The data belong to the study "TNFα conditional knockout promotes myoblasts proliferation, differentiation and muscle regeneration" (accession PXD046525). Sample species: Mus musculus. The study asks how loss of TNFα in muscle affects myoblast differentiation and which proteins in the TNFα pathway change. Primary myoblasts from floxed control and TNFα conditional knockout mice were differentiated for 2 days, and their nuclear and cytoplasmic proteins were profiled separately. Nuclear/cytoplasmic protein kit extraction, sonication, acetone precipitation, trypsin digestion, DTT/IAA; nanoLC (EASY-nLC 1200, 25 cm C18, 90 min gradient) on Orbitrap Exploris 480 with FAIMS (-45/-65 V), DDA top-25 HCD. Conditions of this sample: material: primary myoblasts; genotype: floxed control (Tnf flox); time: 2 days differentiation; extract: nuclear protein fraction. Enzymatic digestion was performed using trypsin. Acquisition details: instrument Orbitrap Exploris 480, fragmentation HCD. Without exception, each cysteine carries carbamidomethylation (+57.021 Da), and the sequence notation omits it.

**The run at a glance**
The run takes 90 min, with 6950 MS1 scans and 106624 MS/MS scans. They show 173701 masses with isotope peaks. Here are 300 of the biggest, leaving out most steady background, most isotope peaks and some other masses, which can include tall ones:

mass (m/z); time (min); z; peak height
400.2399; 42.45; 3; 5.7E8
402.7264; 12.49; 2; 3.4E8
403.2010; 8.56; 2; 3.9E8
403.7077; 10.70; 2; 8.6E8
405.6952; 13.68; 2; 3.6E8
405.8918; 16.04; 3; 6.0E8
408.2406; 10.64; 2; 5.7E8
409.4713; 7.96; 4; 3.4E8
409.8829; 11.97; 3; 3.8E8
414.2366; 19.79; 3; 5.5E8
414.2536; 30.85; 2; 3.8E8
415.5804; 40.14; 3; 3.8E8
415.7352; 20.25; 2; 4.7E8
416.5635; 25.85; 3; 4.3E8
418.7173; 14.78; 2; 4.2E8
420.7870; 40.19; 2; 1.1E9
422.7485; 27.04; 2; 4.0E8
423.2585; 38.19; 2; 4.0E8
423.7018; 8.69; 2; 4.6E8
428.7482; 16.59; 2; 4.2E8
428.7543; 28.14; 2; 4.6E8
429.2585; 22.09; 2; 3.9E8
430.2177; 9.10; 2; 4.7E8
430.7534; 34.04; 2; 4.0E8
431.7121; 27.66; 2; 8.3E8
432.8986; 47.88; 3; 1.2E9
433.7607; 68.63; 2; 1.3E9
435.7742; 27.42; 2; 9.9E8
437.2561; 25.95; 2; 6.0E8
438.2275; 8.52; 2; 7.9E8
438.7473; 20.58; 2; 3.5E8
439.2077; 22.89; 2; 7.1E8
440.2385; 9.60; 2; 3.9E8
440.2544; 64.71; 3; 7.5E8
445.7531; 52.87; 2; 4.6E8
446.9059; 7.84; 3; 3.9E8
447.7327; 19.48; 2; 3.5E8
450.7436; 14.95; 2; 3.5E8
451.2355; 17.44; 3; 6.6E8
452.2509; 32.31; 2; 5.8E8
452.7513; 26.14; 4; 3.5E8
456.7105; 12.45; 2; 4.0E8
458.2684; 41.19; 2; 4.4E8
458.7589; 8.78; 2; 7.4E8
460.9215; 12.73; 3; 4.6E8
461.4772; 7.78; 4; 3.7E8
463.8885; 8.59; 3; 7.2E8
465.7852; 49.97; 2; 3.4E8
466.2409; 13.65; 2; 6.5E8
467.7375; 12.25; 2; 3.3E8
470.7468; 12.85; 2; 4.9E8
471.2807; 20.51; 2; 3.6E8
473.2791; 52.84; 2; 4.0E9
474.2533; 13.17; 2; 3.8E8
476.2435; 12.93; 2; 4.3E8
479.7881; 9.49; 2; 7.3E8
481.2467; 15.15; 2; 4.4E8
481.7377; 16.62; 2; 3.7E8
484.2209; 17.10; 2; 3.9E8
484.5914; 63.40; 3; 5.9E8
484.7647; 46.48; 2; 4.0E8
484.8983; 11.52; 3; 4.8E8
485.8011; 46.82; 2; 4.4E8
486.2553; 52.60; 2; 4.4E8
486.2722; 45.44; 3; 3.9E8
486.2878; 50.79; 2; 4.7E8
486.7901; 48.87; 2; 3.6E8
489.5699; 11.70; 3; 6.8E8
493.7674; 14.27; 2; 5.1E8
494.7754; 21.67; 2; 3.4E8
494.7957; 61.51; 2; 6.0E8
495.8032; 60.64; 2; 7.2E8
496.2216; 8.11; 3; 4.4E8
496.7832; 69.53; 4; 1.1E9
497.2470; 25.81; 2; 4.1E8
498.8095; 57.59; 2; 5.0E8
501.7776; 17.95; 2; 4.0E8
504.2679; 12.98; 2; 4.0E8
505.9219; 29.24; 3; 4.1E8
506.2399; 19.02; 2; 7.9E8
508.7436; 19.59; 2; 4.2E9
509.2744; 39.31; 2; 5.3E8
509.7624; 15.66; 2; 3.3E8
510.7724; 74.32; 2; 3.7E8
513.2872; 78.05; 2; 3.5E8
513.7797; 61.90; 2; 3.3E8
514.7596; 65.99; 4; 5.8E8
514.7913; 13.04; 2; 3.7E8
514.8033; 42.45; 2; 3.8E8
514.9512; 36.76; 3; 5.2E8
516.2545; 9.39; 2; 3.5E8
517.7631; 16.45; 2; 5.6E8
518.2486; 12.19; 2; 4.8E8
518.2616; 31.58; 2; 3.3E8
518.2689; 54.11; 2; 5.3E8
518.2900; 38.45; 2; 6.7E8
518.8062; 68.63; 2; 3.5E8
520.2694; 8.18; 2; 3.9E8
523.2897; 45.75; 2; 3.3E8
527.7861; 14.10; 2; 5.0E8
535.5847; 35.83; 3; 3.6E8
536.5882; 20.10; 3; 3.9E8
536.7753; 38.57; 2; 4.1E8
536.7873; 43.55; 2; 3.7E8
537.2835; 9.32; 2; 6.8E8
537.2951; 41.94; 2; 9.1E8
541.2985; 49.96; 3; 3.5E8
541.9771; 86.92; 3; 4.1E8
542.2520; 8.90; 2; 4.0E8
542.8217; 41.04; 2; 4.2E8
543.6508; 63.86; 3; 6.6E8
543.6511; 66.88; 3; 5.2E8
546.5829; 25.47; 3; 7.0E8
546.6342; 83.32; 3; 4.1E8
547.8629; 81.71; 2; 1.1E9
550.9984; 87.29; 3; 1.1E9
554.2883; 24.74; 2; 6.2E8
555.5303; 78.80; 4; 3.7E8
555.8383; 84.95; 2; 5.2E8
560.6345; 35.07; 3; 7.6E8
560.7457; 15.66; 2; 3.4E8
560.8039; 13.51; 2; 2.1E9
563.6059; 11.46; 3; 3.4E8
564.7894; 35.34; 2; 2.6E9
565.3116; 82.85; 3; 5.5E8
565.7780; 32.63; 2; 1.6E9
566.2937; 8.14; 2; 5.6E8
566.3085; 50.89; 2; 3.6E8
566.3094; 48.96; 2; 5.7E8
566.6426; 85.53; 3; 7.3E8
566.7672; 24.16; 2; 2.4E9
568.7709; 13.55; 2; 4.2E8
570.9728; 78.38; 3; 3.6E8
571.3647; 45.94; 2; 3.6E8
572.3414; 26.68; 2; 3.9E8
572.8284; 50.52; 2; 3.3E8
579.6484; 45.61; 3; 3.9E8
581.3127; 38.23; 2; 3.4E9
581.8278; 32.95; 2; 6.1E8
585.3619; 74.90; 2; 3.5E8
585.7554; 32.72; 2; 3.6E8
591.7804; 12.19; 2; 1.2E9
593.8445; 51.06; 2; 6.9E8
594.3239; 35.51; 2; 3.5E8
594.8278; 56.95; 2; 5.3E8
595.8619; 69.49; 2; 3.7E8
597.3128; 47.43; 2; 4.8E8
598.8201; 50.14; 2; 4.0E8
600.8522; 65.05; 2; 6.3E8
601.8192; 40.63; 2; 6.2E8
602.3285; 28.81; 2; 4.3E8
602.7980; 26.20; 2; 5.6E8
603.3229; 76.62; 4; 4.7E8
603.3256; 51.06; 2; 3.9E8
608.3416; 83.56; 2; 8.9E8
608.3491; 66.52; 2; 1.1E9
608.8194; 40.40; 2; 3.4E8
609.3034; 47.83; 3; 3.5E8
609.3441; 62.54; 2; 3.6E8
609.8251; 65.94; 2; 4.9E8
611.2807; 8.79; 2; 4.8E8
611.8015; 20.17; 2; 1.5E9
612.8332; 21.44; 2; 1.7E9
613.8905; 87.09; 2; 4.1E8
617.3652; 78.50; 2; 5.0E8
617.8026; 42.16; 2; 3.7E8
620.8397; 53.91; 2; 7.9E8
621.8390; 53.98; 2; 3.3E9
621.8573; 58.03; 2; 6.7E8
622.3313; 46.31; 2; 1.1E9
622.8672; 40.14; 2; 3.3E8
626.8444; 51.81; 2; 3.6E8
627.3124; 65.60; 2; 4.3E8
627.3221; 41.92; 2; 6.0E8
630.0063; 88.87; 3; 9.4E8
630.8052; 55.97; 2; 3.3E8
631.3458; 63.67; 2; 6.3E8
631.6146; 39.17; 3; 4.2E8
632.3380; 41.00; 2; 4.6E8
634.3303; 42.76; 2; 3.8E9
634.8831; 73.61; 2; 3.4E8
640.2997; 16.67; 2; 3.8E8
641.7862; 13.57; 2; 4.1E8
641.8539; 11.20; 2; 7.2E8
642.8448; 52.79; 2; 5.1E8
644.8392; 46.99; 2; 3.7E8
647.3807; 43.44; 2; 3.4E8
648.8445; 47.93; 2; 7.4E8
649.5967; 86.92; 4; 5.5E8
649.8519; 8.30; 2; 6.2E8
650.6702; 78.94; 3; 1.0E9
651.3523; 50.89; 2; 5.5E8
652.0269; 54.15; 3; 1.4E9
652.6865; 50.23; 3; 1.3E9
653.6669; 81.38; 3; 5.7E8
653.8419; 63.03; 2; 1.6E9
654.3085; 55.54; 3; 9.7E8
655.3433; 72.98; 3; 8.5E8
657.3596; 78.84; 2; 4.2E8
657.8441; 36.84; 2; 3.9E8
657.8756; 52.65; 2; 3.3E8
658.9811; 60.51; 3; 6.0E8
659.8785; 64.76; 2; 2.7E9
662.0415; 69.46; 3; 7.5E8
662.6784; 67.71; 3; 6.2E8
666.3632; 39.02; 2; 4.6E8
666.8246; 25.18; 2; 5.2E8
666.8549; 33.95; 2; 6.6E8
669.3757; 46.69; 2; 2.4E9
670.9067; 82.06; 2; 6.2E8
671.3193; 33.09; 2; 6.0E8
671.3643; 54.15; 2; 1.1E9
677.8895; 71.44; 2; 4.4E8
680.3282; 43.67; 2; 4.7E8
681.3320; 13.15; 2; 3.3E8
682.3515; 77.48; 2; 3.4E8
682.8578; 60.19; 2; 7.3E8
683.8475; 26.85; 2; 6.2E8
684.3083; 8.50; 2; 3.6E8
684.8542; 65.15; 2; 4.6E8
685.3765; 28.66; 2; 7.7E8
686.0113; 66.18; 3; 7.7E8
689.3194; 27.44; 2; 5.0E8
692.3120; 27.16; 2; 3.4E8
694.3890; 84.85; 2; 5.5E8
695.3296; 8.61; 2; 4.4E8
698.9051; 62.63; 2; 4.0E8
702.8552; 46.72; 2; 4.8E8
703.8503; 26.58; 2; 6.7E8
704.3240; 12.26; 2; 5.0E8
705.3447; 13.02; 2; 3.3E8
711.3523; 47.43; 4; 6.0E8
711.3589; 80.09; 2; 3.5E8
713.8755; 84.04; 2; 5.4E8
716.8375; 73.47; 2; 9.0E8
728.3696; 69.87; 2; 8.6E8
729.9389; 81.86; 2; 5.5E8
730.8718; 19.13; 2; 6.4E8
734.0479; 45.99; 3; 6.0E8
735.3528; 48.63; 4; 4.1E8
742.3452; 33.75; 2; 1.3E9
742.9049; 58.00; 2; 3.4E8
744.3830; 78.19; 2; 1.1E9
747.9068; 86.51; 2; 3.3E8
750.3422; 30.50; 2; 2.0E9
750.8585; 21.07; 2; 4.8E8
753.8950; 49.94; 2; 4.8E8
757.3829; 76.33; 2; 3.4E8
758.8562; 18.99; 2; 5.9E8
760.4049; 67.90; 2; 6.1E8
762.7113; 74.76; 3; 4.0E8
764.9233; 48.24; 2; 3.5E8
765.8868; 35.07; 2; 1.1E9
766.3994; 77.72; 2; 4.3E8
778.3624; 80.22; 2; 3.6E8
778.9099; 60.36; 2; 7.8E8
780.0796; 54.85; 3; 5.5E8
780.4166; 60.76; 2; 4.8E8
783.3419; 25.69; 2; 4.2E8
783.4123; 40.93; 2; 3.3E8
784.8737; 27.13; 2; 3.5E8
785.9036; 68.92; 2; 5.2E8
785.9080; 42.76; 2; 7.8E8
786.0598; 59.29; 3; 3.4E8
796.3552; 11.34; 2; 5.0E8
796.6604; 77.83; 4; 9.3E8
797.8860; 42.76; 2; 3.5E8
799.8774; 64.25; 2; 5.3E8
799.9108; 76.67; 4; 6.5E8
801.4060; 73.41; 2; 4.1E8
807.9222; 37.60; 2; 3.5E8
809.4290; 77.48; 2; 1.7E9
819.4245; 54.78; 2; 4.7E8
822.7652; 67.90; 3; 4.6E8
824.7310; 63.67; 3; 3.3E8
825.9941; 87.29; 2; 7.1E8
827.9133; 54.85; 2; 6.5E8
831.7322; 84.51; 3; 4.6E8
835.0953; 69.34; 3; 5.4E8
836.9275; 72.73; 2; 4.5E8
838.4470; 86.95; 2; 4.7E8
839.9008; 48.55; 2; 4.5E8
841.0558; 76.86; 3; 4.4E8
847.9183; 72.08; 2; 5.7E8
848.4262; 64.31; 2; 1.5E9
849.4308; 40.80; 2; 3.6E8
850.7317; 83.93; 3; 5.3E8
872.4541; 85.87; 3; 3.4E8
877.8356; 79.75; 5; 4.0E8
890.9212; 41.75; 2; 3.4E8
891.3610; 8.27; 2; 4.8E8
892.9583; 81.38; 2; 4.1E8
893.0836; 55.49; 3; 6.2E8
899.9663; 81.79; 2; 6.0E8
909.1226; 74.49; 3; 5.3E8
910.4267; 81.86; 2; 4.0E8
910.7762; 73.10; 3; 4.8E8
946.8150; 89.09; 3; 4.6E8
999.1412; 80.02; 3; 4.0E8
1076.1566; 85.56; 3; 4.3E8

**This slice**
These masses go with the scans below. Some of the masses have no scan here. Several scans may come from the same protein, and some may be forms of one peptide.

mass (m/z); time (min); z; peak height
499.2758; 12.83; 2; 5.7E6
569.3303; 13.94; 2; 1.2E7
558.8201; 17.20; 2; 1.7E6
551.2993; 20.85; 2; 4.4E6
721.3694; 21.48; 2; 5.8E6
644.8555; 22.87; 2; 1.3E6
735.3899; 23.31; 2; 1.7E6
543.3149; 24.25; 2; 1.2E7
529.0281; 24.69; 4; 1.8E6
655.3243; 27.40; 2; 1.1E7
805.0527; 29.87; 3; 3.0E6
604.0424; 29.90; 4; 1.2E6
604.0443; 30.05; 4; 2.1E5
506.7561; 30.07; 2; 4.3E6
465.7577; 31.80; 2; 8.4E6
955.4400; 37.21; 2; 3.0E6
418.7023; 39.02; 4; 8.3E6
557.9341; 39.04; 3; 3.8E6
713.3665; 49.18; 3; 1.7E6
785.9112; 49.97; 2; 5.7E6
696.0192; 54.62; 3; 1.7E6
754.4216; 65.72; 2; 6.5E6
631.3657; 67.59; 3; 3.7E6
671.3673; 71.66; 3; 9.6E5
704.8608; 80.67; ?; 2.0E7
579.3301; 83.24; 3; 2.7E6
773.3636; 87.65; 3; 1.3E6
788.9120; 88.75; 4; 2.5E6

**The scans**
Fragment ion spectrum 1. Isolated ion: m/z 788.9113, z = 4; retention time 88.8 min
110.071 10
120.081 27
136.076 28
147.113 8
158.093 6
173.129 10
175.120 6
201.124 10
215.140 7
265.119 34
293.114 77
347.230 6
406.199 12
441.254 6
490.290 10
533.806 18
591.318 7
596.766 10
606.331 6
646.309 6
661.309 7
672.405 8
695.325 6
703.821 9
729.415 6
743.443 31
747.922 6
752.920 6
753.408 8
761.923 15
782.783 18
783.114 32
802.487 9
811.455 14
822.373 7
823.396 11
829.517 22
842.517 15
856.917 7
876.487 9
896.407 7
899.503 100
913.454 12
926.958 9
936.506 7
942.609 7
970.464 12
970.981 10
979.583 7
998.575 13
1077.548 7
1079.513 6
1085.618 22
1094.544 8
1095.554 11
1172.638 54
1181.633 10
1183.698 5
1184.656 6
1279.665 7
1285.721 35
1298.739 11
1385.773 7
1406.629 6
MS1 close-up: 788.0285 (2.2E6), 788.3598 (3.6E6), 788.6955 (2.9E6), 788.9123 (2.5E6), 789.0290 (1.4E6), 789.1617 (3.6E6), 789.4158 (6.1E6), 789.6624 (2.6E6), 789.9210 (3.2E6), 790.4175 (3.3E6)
Top candidate: MSHHVWTAQNVDPASFLSTTLGNVLVTVK, 90%
Protein: Exocyst complex component 1 (Exoc1, Q8R3S6)
Ions assigned:
Imm-H 110.07
Imm-F 120.08
y1 147.11
y4-NH3^2+ 215.14
y3 347.23
b10^2+ 596.77
b11^2+ 646.31
b12^2+ 703.82
b15-H2O^2+ 822.37
y8 829.52
b16-NH3^2+ 896.41
y9 942.61
b12 1406.63

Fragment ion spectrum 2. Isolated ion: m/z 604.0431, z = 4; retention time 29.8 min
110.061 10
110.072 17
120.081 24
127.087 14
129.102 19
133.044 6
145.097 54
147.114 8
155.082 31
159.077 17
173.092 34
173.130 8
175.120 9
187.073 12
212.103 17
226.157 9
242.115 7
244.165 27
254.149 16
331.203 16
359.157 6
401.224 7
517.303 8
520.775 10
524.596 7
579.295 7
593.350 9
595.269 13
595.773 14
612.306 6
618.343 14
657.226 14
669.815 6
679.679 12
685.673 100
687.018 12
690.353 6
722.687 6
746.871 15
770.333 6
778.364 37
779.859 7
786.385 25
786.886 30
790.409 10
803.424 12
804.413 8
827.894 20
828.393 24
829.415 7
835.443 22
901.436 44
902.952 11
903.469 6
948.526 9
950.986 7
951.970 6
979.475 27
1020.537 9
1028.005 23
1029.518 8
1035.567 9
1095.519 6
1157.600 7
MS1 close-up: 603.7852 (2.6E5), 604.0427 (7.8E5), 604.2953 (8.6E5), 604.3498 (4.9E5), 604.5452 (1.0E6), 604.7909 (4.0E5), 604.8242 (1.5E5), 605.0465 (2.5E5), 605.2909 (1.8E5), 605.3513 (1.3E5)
Top candidate: ATGEPGVFVCTHHSSEVTSVSPK, 99%
Protein: MICAL-like protein 2 (Micall2, Q3TN34)
Ions assigned:
Imm-H 110.07
Imm-F 120.08
y1-H2O 129.10
Imm-C(cam) 133.04
a2 145.10
y1 147.11
b2-H2O 155.08
TG internal 159.08
b2 173.09
GE internal 187.07
b3-H2O 212.10
y2-H2O 226.16
y2 244.17
PGV internal 254.15
y3 331.20
b4 359.16
y5 517.30
y11^2+ 579.30
b7 612.31
y6 618.34
y19^3+ 685.67
y14^2+ 778.36
y15^2+ 827.89
y15^2+ 13C 828.39
y8-NH3 829.42
y16^2+ 901.44
y18^2+ 979.48
y10 1020.54
y19^2+ 1028.01
y11 1157.60

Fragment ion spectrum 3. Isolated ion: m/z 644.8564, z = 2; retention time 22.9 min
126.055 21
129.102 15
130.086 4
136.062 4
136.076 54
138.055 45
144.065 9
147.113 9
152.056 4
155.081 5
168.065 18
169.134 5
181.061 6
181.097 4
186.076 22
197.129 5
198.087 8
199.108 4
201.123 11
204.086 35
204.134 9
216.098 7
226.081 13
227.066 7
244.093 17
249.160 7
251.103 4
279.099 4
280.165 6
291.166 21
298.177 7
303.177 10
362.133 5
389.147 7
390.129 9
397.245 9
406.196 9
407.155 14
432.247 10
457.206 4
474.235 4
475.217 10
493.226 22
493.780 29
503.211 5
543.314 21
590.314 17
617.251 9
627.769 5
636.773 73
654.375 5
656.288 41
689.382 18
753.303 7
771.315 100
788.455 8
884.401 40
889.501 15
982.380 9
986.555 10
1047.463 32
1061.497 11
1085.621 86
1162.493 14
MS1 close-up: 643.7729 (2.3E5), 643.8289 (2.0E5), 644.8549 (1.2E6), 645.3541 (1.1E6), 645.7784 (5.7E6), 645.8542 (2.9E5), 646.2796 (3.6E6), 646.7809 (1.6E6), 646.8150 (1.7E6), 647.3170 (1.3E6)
Top candidate: VPTVVSAPTSK plus O-linked sugar of composition HexNAc1 (+203.079 Da), site not determined, 90%
Protein: MICAL-like protein 2 (Micall2, Q3TN34)
Ions assigned:
y1-H2O 129.10
y1-NH3 130.09
HexNAc fragment oxonium 138.06
HexNAc fragment oxonium 144.07
y1 147.11
HexNAc-2H2O oxonium 168.07
a2 169.13
HexNAc-H2O oxonium 186.08
b2 197.13
HexNAc oxonium 204.09
b3-H2O 280.17
b3 298.18
b4 397.25
y4 432.25
y10^2+ 493.78
Y0^2+ 543.31
y6 590.31
y7 689.38
y8 788.46
y9 889.50
y10 986.56
Y0 1085.62

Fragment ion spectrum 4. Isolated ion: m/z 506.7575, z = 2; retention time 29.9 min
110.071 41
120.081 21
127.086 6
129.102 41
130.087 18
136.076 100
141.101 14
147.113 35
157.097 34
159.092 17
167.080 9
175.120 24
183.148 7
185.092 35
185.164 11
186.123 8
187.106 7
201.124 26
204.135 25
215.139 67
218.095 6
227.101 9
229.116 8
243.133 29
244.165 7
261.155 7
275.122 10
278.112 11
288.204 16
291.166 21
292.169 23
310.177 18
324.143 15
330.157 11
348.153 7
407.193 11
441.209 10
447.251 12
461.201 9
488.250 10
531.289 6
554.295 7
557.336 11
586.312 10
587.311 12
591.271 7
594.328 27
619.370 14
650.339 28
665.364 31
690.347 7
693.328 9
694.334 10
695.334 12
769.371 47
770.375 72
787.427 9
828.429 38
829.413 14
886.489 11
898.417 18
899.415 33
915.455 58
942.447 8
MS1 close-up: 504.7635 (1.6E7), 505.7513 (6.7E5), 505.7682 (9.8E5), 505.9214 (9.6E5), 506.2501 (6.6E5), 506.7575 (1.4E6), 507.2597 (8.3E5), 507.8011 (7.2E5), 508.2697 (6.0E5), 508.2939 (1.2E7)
Top candidate: LESELMYK, 95%
Protein: MICAL-like protein 2 (Micall2, Q3TN34)
Ions assigned:
y1-H2O 129.10
y1-NH3 130.09
Imm-Y 136.08
y1 147.11
a2 215.14
b2 243.13
y2 310.18
y4 554.30
y6 770.38
y7 899.42
Probably mixed in: PSYAFGSVGK, charge 2, m/z 506.76; its peaks: b2 185.09, y2 204.14, b3 348.15, y6 594.33, y7 665.36, y8 828.43, y9 915.46

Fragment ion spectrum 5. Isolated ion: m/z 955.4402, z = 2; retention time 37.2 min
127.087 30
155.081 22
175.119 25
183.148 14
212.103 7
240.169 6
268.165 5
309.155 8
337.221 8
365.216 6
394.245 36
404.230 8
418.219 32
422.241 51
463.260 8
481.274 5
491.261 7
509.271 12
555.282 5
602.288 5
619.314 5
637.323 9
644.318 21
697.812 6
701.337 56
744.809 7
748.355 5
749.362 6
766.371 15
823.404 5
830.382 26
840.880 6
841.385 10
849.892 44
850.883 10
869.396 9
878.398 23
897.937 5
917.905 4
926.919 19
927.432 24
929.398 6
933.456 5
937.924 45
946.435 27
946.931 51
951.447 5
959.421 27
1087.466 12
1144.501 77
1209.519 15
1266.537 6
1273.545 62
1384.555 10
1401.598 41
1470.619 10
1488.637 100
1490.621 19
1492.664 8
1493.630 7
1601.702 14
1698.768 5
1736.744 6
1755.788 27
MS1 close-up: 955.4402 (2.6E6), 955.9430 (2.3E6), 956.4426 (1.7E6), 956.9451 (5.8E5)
Top candidate: GPGPISQEGQEEGPEGWR, 99%
Protein: MICAL-like protein 2 (Micall2, Q3TN34)
Ions assigned:
a2 127.09
b2 155.08
y1 175.12
b3 212.10
GPI internal 268.17
b4 309.16
PGPI internal 365.22
a5 394.25
b5-H2O 404.23
y3 418.22
b5 422.24
a6 481.27
b6-H2O 491.26
b6 509.27
b7-H2O 619.31
b7 637.32
y5 644.32
y6 701.34
y13^2+ 744.81
b8-H2O 748.36
b8 766.37
b9 823.40
y7 830.38
y15-H2O^2+ 840.88
y15-NH3^2+ 841.39
y15^2+ 849.89
y16-H2O^2+ 869.40
y16^2+ 878.40
y17-H2O^2+ 917.91
y17^2+ 926.92
b10-H2O 933.46
parent-H2O^2+ 946.44
parent-NH3^2+ 946.93
b10 951.45
y8 959.42
y9 1087.47
y10 1144.50
b12 1209.52
b13 1266.54
y11 1273.55
y12-NH3 1384.56
y12 1401.60
y13-H2O 1470.62
y13 1488.64
b15 1492.66
y14 1601.70
y15 1698.77
y16 1755.79

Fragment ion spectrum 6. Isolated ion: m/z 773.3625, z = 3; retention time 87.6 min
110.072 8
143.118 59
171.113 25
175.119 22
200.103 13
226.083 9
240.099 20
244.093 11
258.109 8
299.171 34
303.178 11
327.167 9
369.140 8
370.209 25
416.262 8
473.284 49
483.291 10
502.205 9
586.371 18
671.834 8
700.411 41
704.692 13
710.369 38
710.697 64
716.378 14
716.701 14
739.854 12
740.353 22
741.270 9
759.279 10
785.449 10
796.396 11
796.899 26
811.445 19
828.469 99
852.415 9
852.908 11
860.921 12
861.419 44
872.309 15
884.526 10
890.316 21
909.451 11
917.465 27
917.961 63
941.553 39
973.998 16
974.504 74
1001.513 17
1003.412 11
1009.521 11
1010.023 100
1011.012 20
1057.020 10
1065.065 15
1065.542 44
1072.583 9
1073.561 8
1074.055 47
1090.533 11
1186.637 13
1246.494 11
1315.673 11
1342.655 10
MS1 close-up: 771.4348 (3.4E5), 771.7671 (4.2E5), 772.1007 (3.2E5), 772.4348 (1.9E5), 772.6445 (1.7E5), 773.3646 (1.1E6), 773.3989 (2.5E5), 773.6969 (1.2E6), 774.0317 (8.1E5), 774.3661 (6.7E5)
Top candidate: EQEEDQMLENMIQNLGLQR, 99%
Protein: MICAL-like protein 2 (Micall2, Q3TN34)
Ions assigned:
y1 175.12
b2-H2O 240.10
b2 258.11
GLQ internal 299.17
y2 303.18
b3-H2O 369.14
y3 416.26
y4 473.28
y5 586.37
y6 700.41
b6-H2O 741.27
b6 759.28
y7-NH3 811.45
y7 828.47
b7-H2O 872.31
b7 890.32
y8 941.55
b8 1003.41
y10 1186.64
b10 1246.49
y11 1315.67

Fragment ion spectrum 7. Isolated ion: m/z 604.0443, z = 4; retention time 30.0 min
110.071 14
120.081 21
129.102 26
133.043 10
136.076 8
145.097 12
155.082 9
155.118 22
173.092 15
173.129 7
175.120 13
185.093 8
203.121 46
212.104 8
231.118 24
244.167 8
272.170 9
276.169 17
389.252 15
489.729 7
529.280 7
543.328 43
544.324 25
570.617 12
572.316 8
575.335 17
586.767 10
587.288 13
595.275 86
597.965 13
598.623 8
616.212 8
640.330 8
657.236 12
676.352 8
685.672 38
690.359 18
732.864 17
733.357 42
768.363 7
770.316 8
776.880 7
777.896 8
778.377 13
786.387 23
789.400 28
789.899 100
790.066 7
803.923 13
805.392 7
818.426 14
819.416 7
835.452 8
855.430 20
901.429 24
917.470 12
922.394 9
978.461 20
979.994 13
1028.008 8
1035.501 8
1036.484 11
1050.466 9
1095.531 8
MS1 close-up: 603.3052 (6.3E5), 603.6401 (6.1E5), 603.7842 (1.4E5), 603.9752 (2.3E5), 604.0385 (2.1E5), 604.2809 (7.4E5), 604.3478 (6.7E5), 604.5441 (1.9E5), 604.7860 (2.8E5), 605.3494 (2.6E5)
Same precursor as scan 2 and at about the same time. The peaks in common include that scan's b2, y2, y14^2+, y16^2+, y19^2+ and y19^3+.
Top candidate: ATGEPGVFVCTHHSSEVTSVSPK, 60%
Protein: MICAL-like protein 2 (Micall2, Q3TN34), if the peptide is right
Ions assigned:
Imm-H 110.07
Imm-F 120.08
y1-H2O 129.10
Imm-C(cam) 133.04
a2 145.10
b2-H2O 155.08
b2 173.09
b3-H2O 212.10
y2 244.17
y19^3+ 685.67
y14^2+ 778.38
y16^2+ 901.43
y19^2+ 1028.01

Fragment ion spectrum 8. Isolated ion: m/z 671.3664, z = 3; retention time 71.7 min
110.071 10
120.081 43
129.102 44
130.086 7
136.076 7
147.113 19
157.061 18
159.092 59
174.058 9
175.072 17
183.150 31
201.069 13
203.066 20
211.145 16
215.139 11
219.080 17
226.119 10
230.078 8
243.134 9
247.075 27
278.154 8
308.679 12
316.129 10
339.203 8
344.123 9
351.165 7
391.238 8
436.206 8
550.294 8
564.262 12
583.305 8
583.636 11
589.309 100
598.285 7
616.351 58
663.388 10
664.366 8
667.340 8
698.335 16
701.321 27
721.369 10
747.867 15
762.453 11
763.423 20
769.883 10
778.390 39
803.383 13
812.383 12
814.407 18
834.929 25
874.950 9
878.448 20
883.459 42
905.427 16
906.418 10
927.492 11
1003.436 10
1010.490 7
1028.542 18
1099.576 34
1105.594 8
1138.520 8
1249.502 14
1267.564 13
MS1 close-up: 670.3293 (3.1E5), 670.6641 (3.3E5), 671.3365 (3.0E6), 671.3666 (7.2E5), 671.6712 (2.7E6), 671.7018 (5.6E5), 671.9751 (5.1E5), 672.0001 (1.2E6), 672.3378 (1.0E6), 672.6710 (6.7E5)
Top candidate: LEPSAPVNVGNTAVFLQAGK, 90%
Protein: MICAL-like protein 2 (Micall2, Q3TN34)
Ions assigned:
Imm-F 120.08
y1-H2O 129.10
y1-NH3 130.09
y1 147.11
a2 215.14
b2 243.13
y6 663.39
y7 762.45
y11 1105.59
Probably mixed in: SDWEVKEEMDFPQLMK, charge 3, m/z 671.31; its peaks: b2 203.07, y2 278.15, y3 391.24, y5 616.35, y6 763.42, y7 878.45, b8 1003.44, b10 1249.50, y10 1267.56

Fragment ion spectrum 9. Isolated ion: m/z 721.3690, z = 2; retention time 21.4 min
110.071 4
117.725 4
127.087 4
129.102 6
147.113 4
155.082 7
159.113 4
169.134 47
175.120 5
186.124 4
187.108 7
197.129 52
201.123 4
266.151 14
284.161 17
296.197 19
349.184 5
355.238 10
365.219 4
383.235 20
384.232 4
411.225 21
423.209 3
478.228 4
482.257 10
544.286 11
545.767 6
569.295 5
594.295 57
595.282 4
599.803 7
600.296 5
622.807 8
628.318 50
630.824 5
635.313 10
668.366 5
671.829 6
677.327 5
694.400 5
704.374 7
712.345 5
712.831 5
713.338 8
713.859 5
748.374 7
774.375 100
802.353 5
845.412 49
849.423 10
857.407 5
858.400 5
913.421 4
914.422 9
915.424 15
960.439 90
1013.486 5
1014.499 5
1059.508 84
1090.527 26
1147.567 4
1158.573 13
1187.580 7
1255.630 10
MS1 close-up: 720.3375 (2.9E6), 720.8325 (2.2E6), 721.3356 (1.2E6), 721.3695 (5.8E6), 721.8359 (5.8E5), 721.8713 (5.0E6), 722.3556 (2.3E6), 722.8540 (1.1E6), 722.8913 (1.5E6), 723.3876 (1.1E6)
Top candidate: VSPVVDAPAQESSR, 99%
Protein: MICAL-like protein 2 (Micall2, Q3TN34)
Ions assigned:
a2 159.11
PV-CO internal 169.13
y1 175.12
b2 187.11
PV internal 197.13
b3-H2O 266.15
b3 284.16
PVV internal 296.20
y3 349.18
b4-H2O 365.22
b4 383.24
PVVD internal 411.23
y8^2+ 423.21
y4 478.23
y12^2+ 628.32
b7 668.37
y13^2+ 671.83
y6 677.33
y7 774.38
y8 845.41
y9 960.44
y10 1059.51
y11 1158.57
y12 1255.63

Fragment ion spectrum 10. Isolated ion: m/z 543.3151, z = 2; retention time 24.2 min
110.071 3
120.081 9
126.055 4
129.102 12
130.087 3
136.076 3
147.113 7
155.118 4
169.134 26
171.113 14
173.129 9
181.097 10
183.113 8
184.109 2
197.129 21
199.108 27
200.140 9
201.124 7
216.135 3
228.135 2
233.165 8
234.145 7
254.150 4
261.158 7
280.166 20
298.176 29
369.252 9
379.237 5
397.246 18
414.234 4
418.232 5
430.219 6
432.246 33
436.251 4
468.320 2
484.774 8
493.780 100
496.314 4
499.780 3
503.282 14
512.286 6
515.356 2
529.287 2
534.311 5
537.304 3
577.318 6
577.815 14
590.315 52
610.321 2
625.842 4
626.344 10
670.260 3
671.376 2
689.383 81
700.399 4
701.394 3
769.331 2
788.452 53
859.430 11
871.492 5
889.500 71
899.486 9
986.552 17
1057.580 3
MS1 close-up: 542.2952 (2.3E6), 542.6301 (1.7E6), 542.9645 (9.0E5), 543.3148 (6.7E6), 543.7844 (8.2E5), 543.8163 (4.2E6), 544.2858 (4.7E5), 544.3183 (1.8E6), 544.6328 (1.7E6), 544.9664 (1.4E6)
Top candidate: VPTVVSAPTSK, 99%
Protein: MICAL-like protein 2 (Micall2, Q3TN34)
Ions assigned:
y1-H2O 129.10
y1-NH3 130.09
y1 147.11
a2 169.13
PT-CO internal 171.11
TV-CO internal 173.13
PT-H2O internal 181.10
TV-H2O internal 183.11
b2 197.13
PT internal 199.11
TV internal 201.12
y2-H2O 216.14
y2 234.15
b3-H2O 280.17
b3 298.18
a4 369.25
b4-H2O 379.24
b4 397.25
y4-H2O 414.23
y4 432.25
y9-H2O^2+ 436.25
a5 468.32
y10-H2O^2+ 484.77
y10^2+ 493.78
b5 496.31
y5 503.28
parent-H2O^2+ 534.31
y6 590.32
y7-H2O 671.38
y7 689.38
y8 788.45
y9-H2O 871.49
y9 889.50
y10 986.55

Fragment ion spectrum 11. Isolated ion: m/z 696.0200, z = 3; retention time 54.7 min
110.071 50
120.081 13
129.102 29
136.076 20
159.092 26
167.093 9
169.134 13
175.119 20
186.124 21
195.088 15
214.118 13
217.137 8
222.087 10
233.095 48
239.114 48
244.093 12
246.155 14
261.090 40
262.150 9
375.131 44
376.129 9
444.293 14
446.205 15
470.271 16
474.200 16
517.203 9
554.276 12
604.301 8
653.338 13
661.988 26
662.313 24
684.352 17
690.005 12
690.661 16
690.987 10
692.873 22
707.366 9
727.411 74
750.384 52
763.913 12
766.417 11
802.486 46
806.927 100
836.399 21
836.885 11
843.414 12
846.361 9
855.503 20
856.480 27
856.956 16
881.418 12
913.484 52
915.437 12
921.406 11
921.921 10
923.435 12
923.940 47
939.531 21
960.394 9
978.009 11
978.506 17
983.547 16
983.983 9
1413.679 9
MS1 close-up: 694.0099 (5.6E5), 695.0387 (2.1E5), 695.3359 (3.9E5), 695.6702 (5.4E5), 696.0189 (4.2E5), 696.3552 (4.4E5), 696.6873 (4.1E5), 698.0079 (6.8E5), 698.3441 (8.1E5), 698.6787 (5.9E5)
Top candidate: MENVIDQCLQKPADVIGR, 99%
Protein: Anaphase-promoting complex subunit 4 (Anapc4, Q91W96)
Ions assigned:
y1 175.12
NV-CO internal 186.12
NV internal 214.12
a2 233.10
EN internal 244.09
b2 261.09
b3 375.13
y4 444.29
a4 446.21
b4 474.20
IDQC internal 517.20
y12-NH3^2+ 684.35
parent-H2O^3+ 690.01
y12^2+ 692.87
y7 727.41
y13^2+ 750.38
y14^2+ 806.93
y8 855.50
y16^2+ 913.48
y17^2+ 978.01
y17^2+ 13C 978.51

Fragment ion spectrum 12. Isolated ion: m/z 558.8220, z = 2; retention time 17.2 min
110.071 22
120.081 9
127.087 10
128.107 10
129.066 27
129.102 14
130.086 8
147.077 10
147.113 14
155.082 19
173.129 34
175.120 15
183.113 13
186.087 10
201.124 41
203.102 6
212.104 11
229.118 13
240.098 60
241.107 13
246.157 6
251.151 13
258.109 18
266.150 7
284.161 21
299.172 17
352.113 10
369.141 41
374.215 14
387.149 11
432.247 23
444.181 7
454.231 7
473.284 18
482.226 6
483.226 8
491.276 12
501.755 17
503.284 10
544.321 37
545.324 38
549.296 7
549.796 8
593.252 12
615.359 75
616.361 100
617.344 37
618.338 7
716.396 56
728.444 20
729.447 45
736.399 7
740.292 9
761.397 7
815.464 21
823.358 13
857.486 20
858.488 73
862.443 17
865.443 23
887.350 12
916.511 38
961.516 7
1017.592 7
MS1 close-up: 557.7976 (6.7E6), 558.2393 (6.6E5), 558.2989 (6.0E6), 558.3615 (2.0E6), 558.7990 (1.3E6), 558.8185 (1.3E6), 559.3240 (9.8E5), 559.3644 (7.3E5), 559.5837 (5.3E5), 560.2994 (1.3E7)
Top candidate: VTTVVNAPTSK, 90%
Protein: MICAL-like protein 2 (Micall2, Q3TN34)
Ions assigned:
y1-H2O 129.10
y1-NH3 130.09
y1 147.11
a2 173.13
b2-H2O 183.11
b2 201.12
b3-H2O 284.16
y4 432.25
y5 503.28
y7 716.40
y8 815.46
y9 916.51
Probably mixed in: EQEIAAVQAR, charge 2, m/z 557.80; its peaks: y1 175.12, y2 246.16, b2 258.11, y3 374.22, b3 387.15, y4 473.28, y5 544.32, y6 615.36, y7 728.44, y8 857.49

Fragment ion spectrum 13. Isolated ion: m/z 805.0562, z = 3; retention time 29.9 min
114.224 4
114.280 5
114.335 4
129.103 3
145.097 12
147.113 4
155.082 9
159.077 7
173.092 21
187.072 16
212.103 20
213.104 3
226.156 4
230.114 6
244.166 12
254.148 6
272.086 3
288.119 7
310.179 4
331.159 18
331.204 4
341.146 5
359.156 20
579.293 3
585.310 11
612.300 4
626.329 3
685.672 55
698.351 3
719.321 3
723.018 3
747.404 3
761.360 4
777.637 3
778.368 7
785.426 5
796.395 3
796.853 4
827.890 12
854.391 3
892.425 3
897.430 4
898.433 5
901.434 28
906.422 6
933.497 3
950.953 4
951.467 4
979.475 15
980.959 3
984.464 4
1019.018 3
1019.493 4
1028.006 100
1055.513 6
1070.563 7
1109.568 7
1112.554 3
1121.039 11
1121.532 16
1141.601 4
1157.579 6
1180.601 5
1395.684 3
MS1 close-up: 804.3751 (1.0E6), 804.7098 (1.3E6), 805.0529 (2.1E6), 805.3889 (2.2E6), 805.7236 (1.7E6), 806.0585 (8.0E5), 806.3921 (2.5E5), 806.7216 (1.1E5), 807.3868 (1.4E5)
The same neutral mass as scan 2, in a different charge state and at about the same time. The peaks in common include scan 2's y3, y11, y11^2+, y14^2+, y15^2+, y16^2+, y18^2+ and y19^2+.
Top candidate: ATGEPGVFVCTHHSSEVTSVSPK, 99%
Protein: MICAL-like protein 2 (Micall2, Q3TN34)
Ions assigned:
y1-H2O 129.10
a2 145.10
y1 147.11
b2-H2O 155.08
TG internal 159.08
b2 173.09
GE internal 187.07
b3-H2O 212.10
y2-H2O 226.16
b3 230.11
y2 244.17
PGV internal 254.15
TGE internal 288.12
a4 331.16
y3 331.20
b4-H2O 341.15
b4 359.16
y11^2+ 579.29
b7 612.30
y13^2+ 698.35
y14^2+ 778.37
y15^2+ 827.89
y16-H2O^2+ 892.43
y16^2+ 901.43
y9 933.50
y17^2+ 950.95
y18^2+ 979.48
y19-NH3^2+ 1019.49
y19^2+ 1028.01
y21^2+ 1121.04
y21^2+ 13C 1121.53
y11 1157.58
y13 1395.68

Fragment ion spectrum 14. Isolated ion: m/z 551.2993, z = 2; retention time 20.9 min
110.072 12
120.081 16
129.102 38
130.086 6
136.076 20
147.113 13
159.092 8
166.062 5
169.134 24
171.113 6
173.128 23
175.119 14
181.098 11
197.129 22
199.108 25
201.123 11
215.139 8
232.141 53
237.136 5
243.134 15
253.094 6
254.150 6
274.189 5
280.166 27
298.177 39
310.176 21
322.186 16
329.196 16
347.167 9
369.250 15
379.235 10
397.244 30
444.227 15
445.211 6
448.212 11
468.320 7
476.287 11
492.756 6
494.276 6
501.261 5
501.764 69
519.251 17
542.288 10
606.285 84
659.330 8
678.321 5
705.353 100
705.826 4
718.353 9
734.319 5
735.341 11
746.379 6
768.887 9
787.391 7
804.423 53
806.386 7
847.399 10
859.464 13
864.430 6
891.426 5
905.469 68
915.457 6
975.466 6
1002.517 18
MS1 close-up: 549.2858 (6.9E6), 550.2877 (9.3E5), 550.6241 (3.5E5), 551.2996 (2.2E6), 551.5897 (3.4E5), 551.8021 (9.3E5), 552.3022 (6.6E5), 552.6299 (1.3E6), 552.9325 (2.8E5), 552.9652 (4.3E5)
Top candidate: VPTVVSATN(deam)GR, 99%
Protein: MICAL-like protein 2 (Micall2, Q3TN34)
Ions assigned:
a2 169.13
PT-CO internal 171.11
TV-CO internal 173.13
y1 175.12
PT-H2O internal 181.10
b2 197.13
PT internal 199.11
TV internal 201.12
y2 232.14
b3-H2O 280.17
b3 298.18
y3 347.17
a4 369.25
b4-H2O 379.24
b4 397.24
y4 448.21
y10-H2O^2+ 492.76
y10^2+ 501.76
y5 519.25
parent-H2O^2+ 542.29
y6 606.29
y7 705.35
y8-NH3 787.39
y8 804.42
y9 905.47
y10 1002.52

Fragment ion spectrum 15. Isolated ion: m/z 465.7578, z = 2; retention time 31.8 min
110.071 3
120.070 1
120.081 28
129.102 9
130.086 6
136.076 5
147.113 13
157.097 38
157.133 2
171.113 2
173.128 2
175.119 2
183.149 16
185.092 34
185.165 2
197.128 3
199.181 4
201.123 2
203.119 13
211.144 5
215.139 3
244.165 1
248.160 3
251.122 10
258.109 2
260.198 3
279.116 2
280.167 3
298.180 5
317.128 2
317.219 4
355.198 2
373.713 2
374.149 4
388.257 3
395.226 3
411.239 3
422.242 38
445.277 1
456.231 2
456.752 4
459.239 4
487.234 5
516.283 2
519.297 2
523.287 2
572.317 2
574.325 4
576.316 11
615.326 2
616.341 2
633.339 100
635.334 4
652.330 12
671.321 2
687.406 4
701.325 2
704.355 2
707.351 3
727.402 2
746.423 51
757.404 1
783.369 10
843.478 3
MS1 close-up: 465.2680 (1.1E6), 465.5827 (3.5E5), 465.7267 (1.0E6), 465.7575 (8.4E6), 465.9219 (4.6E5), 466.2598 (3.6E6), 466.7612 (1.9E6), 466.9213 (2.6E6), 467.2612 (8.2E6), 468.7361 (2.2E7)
Top candidate: SPIGGMAGIK, 99%
Protein: MICAL-like protein 2 (Micall2, Q3TN34)
Ions assigned:
y1-H2O 129.10
y1-NH3 130.09
y1 147.11
a2 157.10
IG internal 171.11
PI-CO internal 183.15
b2 185.09
PI internal 211.14
y2 260.20
b3-H2O 280.17
b3 298.18
GGMA internal 317.13
y3 317.22
b4 355.20
y8^2+ 373.71
y4 388.26
y9^2+ 422.24
PIGGM internal 456.23
parent-H2O^2+ 456.75
y5 519.30
y6 576.32
y7 633.34
b8 671.32
y8 746.42
y9 843.48
Probably mixed in: FMEQFTK, charge 2, m/z 465.72; its peaks: y2 248.16, b2 279.12, y3 395.23, y4 523.29, y5 652.33, y6 783.37

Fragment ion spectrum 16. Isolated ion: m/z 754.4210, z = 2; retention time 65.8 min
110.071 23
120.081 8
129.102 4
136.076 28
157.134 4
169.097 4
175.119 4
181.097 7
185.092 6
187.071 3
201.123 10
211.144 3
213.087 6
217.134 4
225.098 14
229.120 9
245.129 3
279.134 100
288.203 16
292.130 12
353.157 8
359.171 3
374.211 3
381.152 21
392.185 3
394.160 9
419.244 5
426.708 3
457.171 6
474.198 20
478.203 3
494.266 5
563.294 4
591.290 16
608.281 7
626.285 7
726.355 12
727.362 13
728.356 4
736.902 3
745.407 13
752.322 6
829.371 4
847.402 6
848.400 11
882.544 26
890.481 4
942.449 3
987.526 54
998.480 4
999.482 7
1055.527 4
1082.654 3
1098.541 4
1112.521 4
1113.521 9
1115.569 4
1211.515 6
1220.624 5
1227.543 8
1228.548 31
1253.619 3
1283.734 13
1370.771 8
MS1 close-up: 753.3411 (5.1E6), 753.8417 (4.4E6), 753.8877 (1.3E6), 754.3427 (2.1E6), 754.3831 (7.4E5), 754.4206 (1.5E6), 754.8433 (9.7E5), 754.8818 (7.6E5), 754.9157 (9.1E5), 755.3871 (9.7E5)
Top candidate: HSSNSLPGLIVDLR, 90%
Protein: Vacuolar protein sorting-associated protein 45 (Vps45, P97390)
Ions assigned:
Imm-H 110.07
y1 175.12
b2 225.10
y2 288.20
b6-H2O 608.28
b6 626.29
parent-H2O^2+ 745.41
y8 882.54
y10 1082.65
b12 1220.62
y12 1283.73
y13 1370.77

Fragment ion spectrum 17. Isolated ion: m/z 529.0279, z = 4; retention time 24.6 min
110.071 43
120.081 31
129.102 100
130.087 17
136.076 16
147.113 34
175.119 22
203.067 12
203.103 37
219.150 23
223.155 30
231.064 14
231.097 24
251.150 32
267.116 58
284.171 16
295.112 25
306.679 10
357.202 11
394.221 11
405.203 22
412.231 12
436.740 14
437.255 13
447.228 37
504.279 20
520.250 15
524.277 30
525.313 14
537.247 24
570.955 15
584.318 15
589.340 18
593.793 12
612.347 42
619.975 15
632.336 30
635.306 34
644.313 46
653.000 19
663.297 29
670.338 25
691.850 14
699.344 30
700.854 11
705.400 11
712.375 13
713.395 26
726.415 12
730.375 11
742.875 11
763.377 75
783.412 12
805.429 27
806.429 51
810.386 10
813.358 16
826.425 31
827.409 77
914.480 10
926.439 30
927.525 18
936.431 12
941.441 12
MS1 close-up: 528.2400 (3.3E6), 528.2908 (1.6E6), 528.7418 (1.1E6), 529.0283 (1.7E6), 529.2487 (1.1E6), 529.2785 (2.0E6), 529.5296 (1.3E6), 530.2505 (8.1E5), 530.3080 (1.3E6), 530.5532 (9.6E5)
Top candidate: KASSSSDSSVHITLTSIQHK, 99%
Protein: MICAL-like protein 2 (Micall2, Q3TN34)
Ions assigned:
Imm-H 110.07
y1-H2O 129.10
y1-NH3 130.09
y1 147.11
y2 284.17
y5^2+ 306.68
y6^2+ 357.20
y3-H2O 394.22
y3 412.23
SVHI internal 437.26
y4 525.31
b11^2+ 537.25
y10^2+ 589.34
b12^2+ 593.79
y5 612.35
b13-H2O^2+ 635.31
b13^2+ 644.31
b7 663.30
b14-H2O^2+ 691.85
b14^2+ 700.85
y6 713.40
b15-NH3^2+ 742.88
y14^2+ 783.41
y8 927.53
b10 936.43

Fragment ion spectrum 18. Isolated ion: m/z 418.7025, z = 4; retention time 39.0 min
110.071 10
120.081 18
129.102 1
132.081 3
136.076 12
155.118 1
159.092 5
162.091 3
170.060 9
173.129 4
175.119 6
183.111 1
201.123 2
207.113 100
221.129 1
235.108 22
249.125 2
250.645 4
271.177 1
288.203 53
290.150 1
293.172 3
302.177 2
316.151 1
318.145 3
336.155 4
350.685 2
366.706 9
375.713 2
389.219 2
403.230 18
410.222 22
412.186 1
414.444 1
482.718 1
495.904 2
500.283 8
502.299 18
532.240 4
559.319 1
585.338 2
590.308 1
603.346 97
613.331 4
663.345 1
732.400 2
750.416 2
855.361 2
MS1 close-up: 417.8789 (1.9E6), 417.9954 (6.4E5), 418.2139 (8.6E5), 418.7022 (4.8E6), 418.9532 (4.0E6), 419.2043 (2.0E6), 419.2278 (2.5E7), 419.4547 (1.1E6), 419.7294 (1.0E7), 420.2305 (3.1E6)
Top candidate: WFCHIQHYPDIR, 99%
Protein: Eukaryotic translation elongation factor 1 epsilon-1 (Eef1e1, Q9D1M4)
Ions assigned:
Imm-H 110.07
Imm-F 120.08
Imm-Y 136.08
Imm-W 159.09
y1 175.12
y4^2+ 250.65
y2-NH3 271.18
y2 288.20
y3 403.23
parent-NH3^4+ 414.44
y11^3+ 495.90
y4 500.28
y5 663.35
b6-NH3 855.36

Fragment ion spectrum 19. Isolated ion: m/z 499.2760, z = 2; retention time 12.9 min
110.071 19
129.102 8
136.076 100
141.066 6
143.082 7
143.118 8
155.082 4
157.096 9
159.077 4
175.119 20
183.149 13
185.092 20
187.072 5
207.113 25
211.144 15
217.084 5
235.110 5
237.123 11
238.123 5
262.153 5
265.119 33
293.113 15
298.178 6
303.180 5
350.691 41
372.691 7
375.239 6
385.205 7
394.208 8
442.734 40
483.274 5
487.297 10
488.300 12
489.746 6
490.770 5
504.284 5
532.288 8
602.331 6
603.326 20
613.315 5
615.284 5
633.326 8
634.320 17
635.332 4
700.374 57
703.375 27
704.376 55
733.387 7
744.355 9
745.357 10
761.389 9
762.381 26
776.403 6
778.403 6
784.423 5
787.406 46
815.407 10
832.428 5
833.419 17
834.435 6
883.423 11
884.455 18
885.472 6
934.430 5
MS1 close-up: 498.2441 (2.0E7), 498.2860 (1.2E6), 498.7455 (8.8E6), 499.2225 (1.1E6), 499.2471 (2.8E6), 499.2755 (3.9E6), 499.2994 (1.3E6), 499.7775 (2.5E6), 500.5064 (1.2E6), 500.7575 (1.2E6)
Top candidate: LPSPAQTQR, 99%
Protein: MICAL-like protein 2 (Micall2, Q3TN34)
Ions assigned:
y1 175.12
a2 183.15
b2 211.14
b3 298.18
y2 303.18
y6^2+ 350.69
y7-H2O^2+ 385.21
y7^2+ 394.21
y8^2+ 442.73
y4 532.29
y5 603.33
y6 700.37
y7 787.41
y8 884.46

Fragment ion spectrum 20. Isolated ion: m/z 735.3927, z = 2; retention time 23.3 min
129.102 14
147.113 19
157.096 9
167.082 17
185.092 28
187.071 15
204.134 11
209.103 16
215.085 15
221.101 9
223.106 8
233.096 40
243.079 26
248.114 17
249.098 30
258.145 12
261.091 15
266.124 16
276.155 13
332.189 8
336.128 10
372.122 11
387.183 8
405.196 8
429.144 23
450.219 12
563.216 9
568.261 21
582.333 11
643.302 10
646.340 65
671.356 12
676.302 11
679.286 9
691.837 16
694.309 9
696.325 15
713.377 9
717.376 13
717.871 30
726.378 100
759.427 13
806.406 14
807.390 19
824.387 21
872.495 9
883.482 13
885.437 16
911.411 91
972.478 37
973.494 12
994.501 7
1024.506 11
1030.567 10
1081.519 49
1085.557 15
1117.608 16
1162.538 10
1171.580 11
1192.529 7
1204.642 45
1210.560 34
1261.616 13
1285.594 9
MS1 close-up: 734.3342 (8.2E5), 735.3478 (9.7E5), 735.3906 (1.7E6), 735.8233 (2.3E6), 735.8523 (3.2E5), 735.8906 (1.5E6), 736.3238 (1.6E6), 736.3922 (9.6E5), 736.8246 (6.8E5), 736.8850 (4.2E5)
Top candidate: QHSSGTLLPVSSEK, 90%
Protein: Exocyst complex component 1 (Exoc1, Q8R3S6)
Ions assigned:
y1-H2O 129.10
y1 147.11
b2-H2O 248.11
b2-NH3 249.10
y2-H2O 258.15
b2 266.12
y2 276.16
b3-NH3 336.13
y4 450.22
y6 646.34
y13^2+ 671.36
b7-NH3 694.31
parent-H2O^2+ 726.38
y7 759.43
y11 1117.61
y12 1204.64

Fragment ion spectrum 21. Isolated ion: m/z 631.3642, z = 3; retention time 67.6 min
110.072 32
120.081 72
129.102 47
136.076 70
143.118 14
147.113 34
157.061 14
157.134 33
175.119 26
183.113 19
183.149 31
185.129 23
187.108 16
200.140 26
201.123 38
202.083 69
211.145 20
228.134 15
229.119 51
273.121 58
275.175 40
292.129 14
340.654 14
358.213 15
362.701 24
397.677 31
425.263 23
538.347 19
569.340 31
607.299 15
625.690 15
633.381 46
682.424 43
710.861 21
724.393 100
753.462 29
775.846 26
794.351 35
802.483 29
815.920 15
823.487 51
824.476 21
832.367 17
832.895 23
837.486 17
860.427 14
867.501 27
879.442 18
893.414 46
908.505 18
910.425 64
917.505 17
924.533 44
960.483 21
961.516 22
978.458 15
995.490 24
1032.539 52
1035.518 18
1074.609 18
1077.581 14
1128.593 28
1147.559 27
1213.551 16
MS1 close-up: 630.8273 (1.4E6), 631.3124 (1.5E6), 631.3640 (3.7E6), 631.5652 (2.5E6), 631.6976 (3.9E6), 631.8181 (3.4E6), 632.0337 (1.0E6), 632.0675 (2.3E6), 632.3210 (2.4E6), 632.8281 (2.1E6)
Top candidate: RDLIALANTTGEVLLHR, 99%
Protein: Anaphase-promoting complex subunit 4 (Anapc4, Q91W96)
Ions assigned:
Imm-H 110.07
y1 175.12
y3 425.26
y4 538.35
b5 569.34
parent-NH3^3+ 625.69
b6 682.42
b7 753.46
y7 823.49
b8 867.50
y8 924.53

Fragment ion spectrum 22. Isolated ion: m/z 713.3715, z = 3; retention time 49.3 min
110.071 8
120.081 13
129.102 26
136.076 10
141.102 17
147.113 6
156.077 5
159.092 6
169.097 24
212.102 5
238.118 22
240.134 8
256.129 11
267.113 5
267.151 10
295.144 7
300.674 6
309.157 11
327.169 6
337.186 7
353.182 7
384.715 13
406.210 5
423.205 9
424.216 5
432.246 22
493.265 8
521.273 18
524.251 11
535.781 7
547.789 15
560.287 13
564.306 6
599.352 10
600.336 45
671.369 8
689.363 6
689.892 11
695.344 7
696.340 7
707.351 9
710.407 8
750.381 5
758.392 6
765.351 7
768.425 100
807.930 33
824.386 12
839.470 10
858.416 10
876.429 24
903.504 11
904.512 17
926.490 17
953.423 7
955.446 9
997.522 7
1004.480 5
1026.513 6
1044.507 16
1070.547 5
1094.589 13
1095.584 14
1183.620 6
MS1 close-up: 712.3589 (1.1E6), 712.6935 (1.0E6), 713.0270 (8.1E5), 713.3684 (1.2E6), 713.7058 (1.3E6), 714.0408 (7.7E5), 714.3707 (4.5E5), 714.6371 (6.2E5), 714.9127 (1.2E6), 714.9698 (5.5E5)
Top candidate: FFQTPPSAPAPASAPAPAPTSK, 99%
Protein: MICAL-like protein 2 (Micall2, Q3TN34)
Ions assigned:
Imm-F 120.08
y1-H2O 129.10
AP-CO internal 141.10
y1 147.11
y3-H2O^2+ 159.09
AP internal 169.10
PSA-H2O internal 238.12
APA internal 240.13
PSA internal 256.13
a2 267.15
b2 295.14
y6^2+ 300.67
QTP-H2O internal 309.16
QTP internal 327.17
APAP internal 337.19
PPSA internal 353.18
y8^2+ 384.72
b3 423.21
y4 432.25
PPSAPA internal 521.27
b4 524.25
y12^2+ 547.79
y6 600.34
y7 671.37
parent-H2O^3+ 707.35
y17-H2O^2+ 750.38
y8 768.43
y18^2+ 807.93
y9 839.47
b8-H2O 858.42
b8 876.43
y10 926.49
y11 997.52
b10-H2O 1026.51
b10 1044.51
y12 1094.59
y12 13C 1095.58
Probably mixed in: KAPKEELASDLEEMATSSAK, charge 3, m/z 712.36; its peaks: y5 493.27, y7 695.34, y8 824.39, y9 953.42

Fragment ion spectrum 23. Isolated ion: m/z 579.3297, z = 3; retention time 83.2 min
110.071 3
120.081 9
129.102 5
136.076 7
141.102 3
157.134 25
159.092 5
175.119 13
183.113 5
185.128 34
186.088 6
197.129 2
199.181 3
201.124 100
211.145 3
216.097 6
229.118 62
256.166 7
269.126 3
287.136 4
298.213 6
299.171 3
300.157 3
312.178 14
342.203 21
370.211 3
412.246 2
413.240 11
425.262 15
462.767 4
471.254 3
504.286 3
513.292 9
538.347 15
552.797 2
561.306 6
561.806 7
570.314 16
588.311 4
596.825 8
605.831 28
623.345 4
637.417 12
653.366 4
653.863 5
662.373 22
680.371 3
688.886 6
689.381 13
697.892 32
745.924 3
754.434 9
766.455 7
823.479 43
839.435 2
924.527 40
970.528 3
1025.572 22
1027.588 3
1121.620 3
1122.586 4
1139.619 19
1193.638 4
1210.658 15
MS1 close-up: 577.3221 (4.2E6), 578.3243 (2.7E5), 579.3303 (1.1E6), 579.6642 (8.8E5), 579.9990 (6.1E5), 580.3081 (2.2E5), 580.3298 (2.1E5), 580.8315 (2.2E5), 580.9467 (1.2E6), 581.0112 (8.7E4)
Against scan 21, the neutral mass is about 156.10 Da lighter. Recurring here: scan 21's y1, y3, y4, y7 and y8. Moved by the same mass: that scan's b5 to 413.24 (b4 here).
Top candidate: DLIALANTTGEVLLHR, 99%
Protein: Anaphase-promoting complex subunit 4 (Anapc4, Q91W96)
Ions assigned:
Imm-H 110.07
IA-CO internal 157.13
y1 175.12
IA internal 185.13
AN internal 186.09
a2 201.12
NT internal 216.10
b2 229.12
ALA internal 256.17
ANT-H2O internal 269.13
ANT internal 287.14
LIA internal 298.21
LAN internal 299.17
y2 312.18
b3 342.20
ALAN internal 370.21
y7^2+ 412.25
b4 413.24
y3 425.26
y8^2+ 462.77
y9-H2O^2+ 504.29
y9^2+ 513.29
y4 538.35
y10-H2O^2+ 561.31
y10-H2O^2+ 13C 561.81
y10^2+ 570.31
y11-H2O^2+ 596.83
y11^2+ 605.83
y5 637.42
y12-H2O^2+ 653.37
y12-NH3^2+ 653.86
y12^2+ 662.37
y13-H2O^2+ 688.89
y13-NH3^2+ 689.38
y13^2+ 697.89
y14-NH3^2+ 745.92
y14^2+ 754.43
y6 766.46
y7 823.48
y8 924.53
b10 970.53
y9 1025.57
y10-NH3 1122.59
y10 1139.62
y11-NH3 1193.64
y11 1210.66

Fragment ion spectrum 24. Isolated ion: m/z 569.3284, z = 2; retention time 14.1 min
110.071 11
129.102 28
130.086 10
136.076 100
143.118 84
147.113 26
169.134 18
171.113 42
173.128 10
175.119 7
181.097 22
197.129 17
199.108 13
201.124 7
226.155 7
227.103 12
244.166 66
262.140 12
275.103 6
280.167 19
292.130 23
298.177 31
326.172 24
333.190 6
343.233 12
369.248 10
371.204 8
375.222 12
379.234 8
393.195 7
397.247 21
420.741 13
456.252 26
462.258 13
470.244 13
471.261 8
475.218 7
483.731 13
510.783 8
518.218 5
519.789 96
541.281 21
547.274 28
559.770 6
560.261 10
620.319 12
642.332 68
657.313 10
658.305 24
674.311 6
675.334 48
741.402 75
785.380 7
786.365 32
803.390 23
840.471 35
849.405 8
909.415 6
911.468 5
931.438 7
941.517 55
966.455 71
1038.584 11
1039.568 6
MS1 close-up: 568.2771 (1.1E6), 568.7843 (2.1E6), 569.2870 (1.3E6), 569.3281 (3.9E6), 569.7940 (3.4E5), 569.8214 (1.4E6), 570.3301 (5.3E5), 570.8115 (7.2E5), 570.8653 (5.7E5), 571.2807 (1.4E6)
Top candidate: VPTVVTAHTGR, 90%
Protein: MICAL-like protein 2 (Micall2, Q3TN34)
Ions assigned:
Imm-H 110.07
a2 169.13
y1 175.12
b2 197.13
y5-H2O^2+ 262.14
b3-H2O 280.17
b3 298.18
y3 333.19
a4 369.25
y7^2+ 371.20
b4-H2O 379.23
b4 397.25
y8^2+ 420.74
y9-H2O^2+ 462.26
y4 470.24
y9^2+ 471.26
y10-H2O^2+ 510.78
y10^2+ 519.79
y5 541.28
y6 642.33
y7 741.40
y8 840.47
y9 941.52

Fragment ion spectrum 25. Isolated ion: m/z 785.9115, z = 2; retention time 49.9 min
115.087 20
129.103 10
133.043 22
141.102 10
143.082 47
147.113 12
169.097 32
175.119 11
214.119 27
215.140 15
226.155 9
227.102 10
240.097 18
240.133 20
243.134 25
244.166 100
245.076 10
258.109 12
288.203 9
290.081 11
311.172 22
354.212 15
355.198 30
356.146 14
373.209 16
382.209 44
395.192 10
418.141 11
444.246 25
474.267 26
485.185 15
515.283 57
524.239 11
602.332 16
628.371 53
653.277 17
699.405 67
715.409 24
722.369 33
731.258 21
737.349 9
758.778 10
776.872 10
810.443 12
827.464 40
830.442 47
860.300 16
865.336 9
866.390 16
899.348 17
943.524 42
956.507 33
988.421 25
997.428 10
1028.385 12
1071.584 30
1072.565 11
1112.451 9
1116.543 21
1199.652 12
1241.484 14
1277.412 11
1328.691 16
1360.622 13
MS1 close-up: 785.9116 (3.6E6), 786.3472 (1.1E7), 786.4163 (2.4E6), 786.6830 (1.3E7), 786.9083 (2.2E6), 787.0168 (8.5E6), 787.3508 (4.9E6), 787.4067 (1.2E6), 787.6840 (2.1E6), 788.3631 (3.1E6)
Top candidate: LEEQQLDLQGELR, 99%
Protein: MICAL-like protein 2 (Micall2, Q3TN34)
Ions assigned:
y1 175.12
a2 215.14
b2 243.13
y2 288.20
y4 474.27
y5 602.33
y6 715.41
y7 830.44
y8 943.52
y9 1071.58
y10 1199.65
y11 1328.69
Probably mixed in: AAAPAPEEEMDECEQALAAEPK, charge 3, m/z 786.35; its peaks: b2 143.08, y1 147.11, b3 214.12, y2 244.17, b4 311.17, y3 373.21, b5 382.21, y4 444.25, y5 515.28, y6 628.37, y7 699.41, b8 737.35, y8 827.46, b9 866.39, y9 956.51, b10 997.43, y10 1116.54

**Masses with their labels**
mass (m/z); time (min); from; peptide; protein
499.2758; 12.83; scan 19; LPSPAQTQR; Micall2
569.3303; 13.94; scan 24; VPTVVTAHTGR; Micall2
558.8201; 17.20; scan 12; VTTVVNAPTSK; Micall2
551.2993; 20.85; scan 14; VPTVVSATN(deam)GR; Micall2
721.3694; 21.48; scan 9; VSPVVDAPAQESSR; Micall2
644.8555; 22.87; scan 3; VPTVVSAPTSK with O-linked sugar of composition HexNAc1 (+203.079 Da) (unlocalised); Micall2
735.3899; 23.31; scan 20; QHSSGTLLPVSSEK; Exoc1
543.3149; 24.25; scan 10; VPTVVSAPTSK; Micall2
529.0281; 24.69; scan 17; KASSSSDSSVHITLTSIQHK; Micall2
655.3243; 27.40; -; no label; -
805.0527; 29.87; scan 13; ATGEPGVFVCTHHSSEVTSVSPK; Micall2
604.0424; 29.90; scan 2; ATGEPGVFVCTHHSSEVTSVSPK; Micall2
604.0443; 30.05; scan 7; ATGEPGVFVCTHHSSEVTSVSPK (uncertain); Micall2, if the peptide is right
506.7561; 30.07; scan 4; LESELMYK; Micall2
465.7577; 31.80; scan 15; SPIGGMAGIK; Micall2
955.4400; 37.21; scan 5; GPGPISQEGQEEGPEGWR; Micall2
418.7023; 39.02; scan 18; WFCHIQHYPDIR; Eef1e1
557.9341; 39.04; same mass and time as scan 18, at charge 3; WFCHIQHYPDIR; Eef1e1
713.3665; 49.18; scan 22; FFQTPPSAPAPASAPAPAPTSK; Micall2
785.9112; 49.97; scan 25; LEEQQLDLQGELR; Micall2
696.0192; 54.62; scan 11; MENVIDQCLQKPADVIGR; Anapc4
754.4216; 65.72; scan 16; HSSNSLPGLIVDLR; Vps45
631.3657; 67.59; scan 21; RDLIALANTTGEVLLHR; Anapc4
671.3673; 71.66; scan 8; LEPSAPVNVGNTAVFLQAGK; Micall2
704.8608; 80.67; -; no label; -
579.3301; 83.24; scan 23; DLIALANTTGEVLLHR; Anapc4
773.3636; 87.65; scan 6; EQEEDQMLENMIQNLGLQR; Micall2
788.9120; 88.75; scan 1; MSHHVWTAQNVDPASFLSTTLGNVLVTVK; Exoc1

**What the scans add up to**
- Scans 1 and 20: 2 peptides of Exocyst complex component 1 (Exoc1, Q8R3S6). These scans cover residues 563-576 and 616-644 of its 894 residues.
- Scans 2, 3, 4, 5, 6, 8, 9, 10, 12, 13, 14, 15, 17, 19, 22, 24 and 25: 15 peptides of MICAL-like protein 2 (Micall2, Q3TN34). These scans cover residues 110-119, 141-149, 229-251, 425-446, 480-490, 513-545, 557-570, 634-653, 680-697, 731-750, 900-907, 913-925 and 971-989 of its 1009 residues. Scan 7 may belong here too.
- Scans 11, 21 and 23: 3 peptides of Anaphase-promoting complex subunit 4 (Anapc4, Q91W96). These scans cover residues 32-48 and 529-546 of its 807 residues.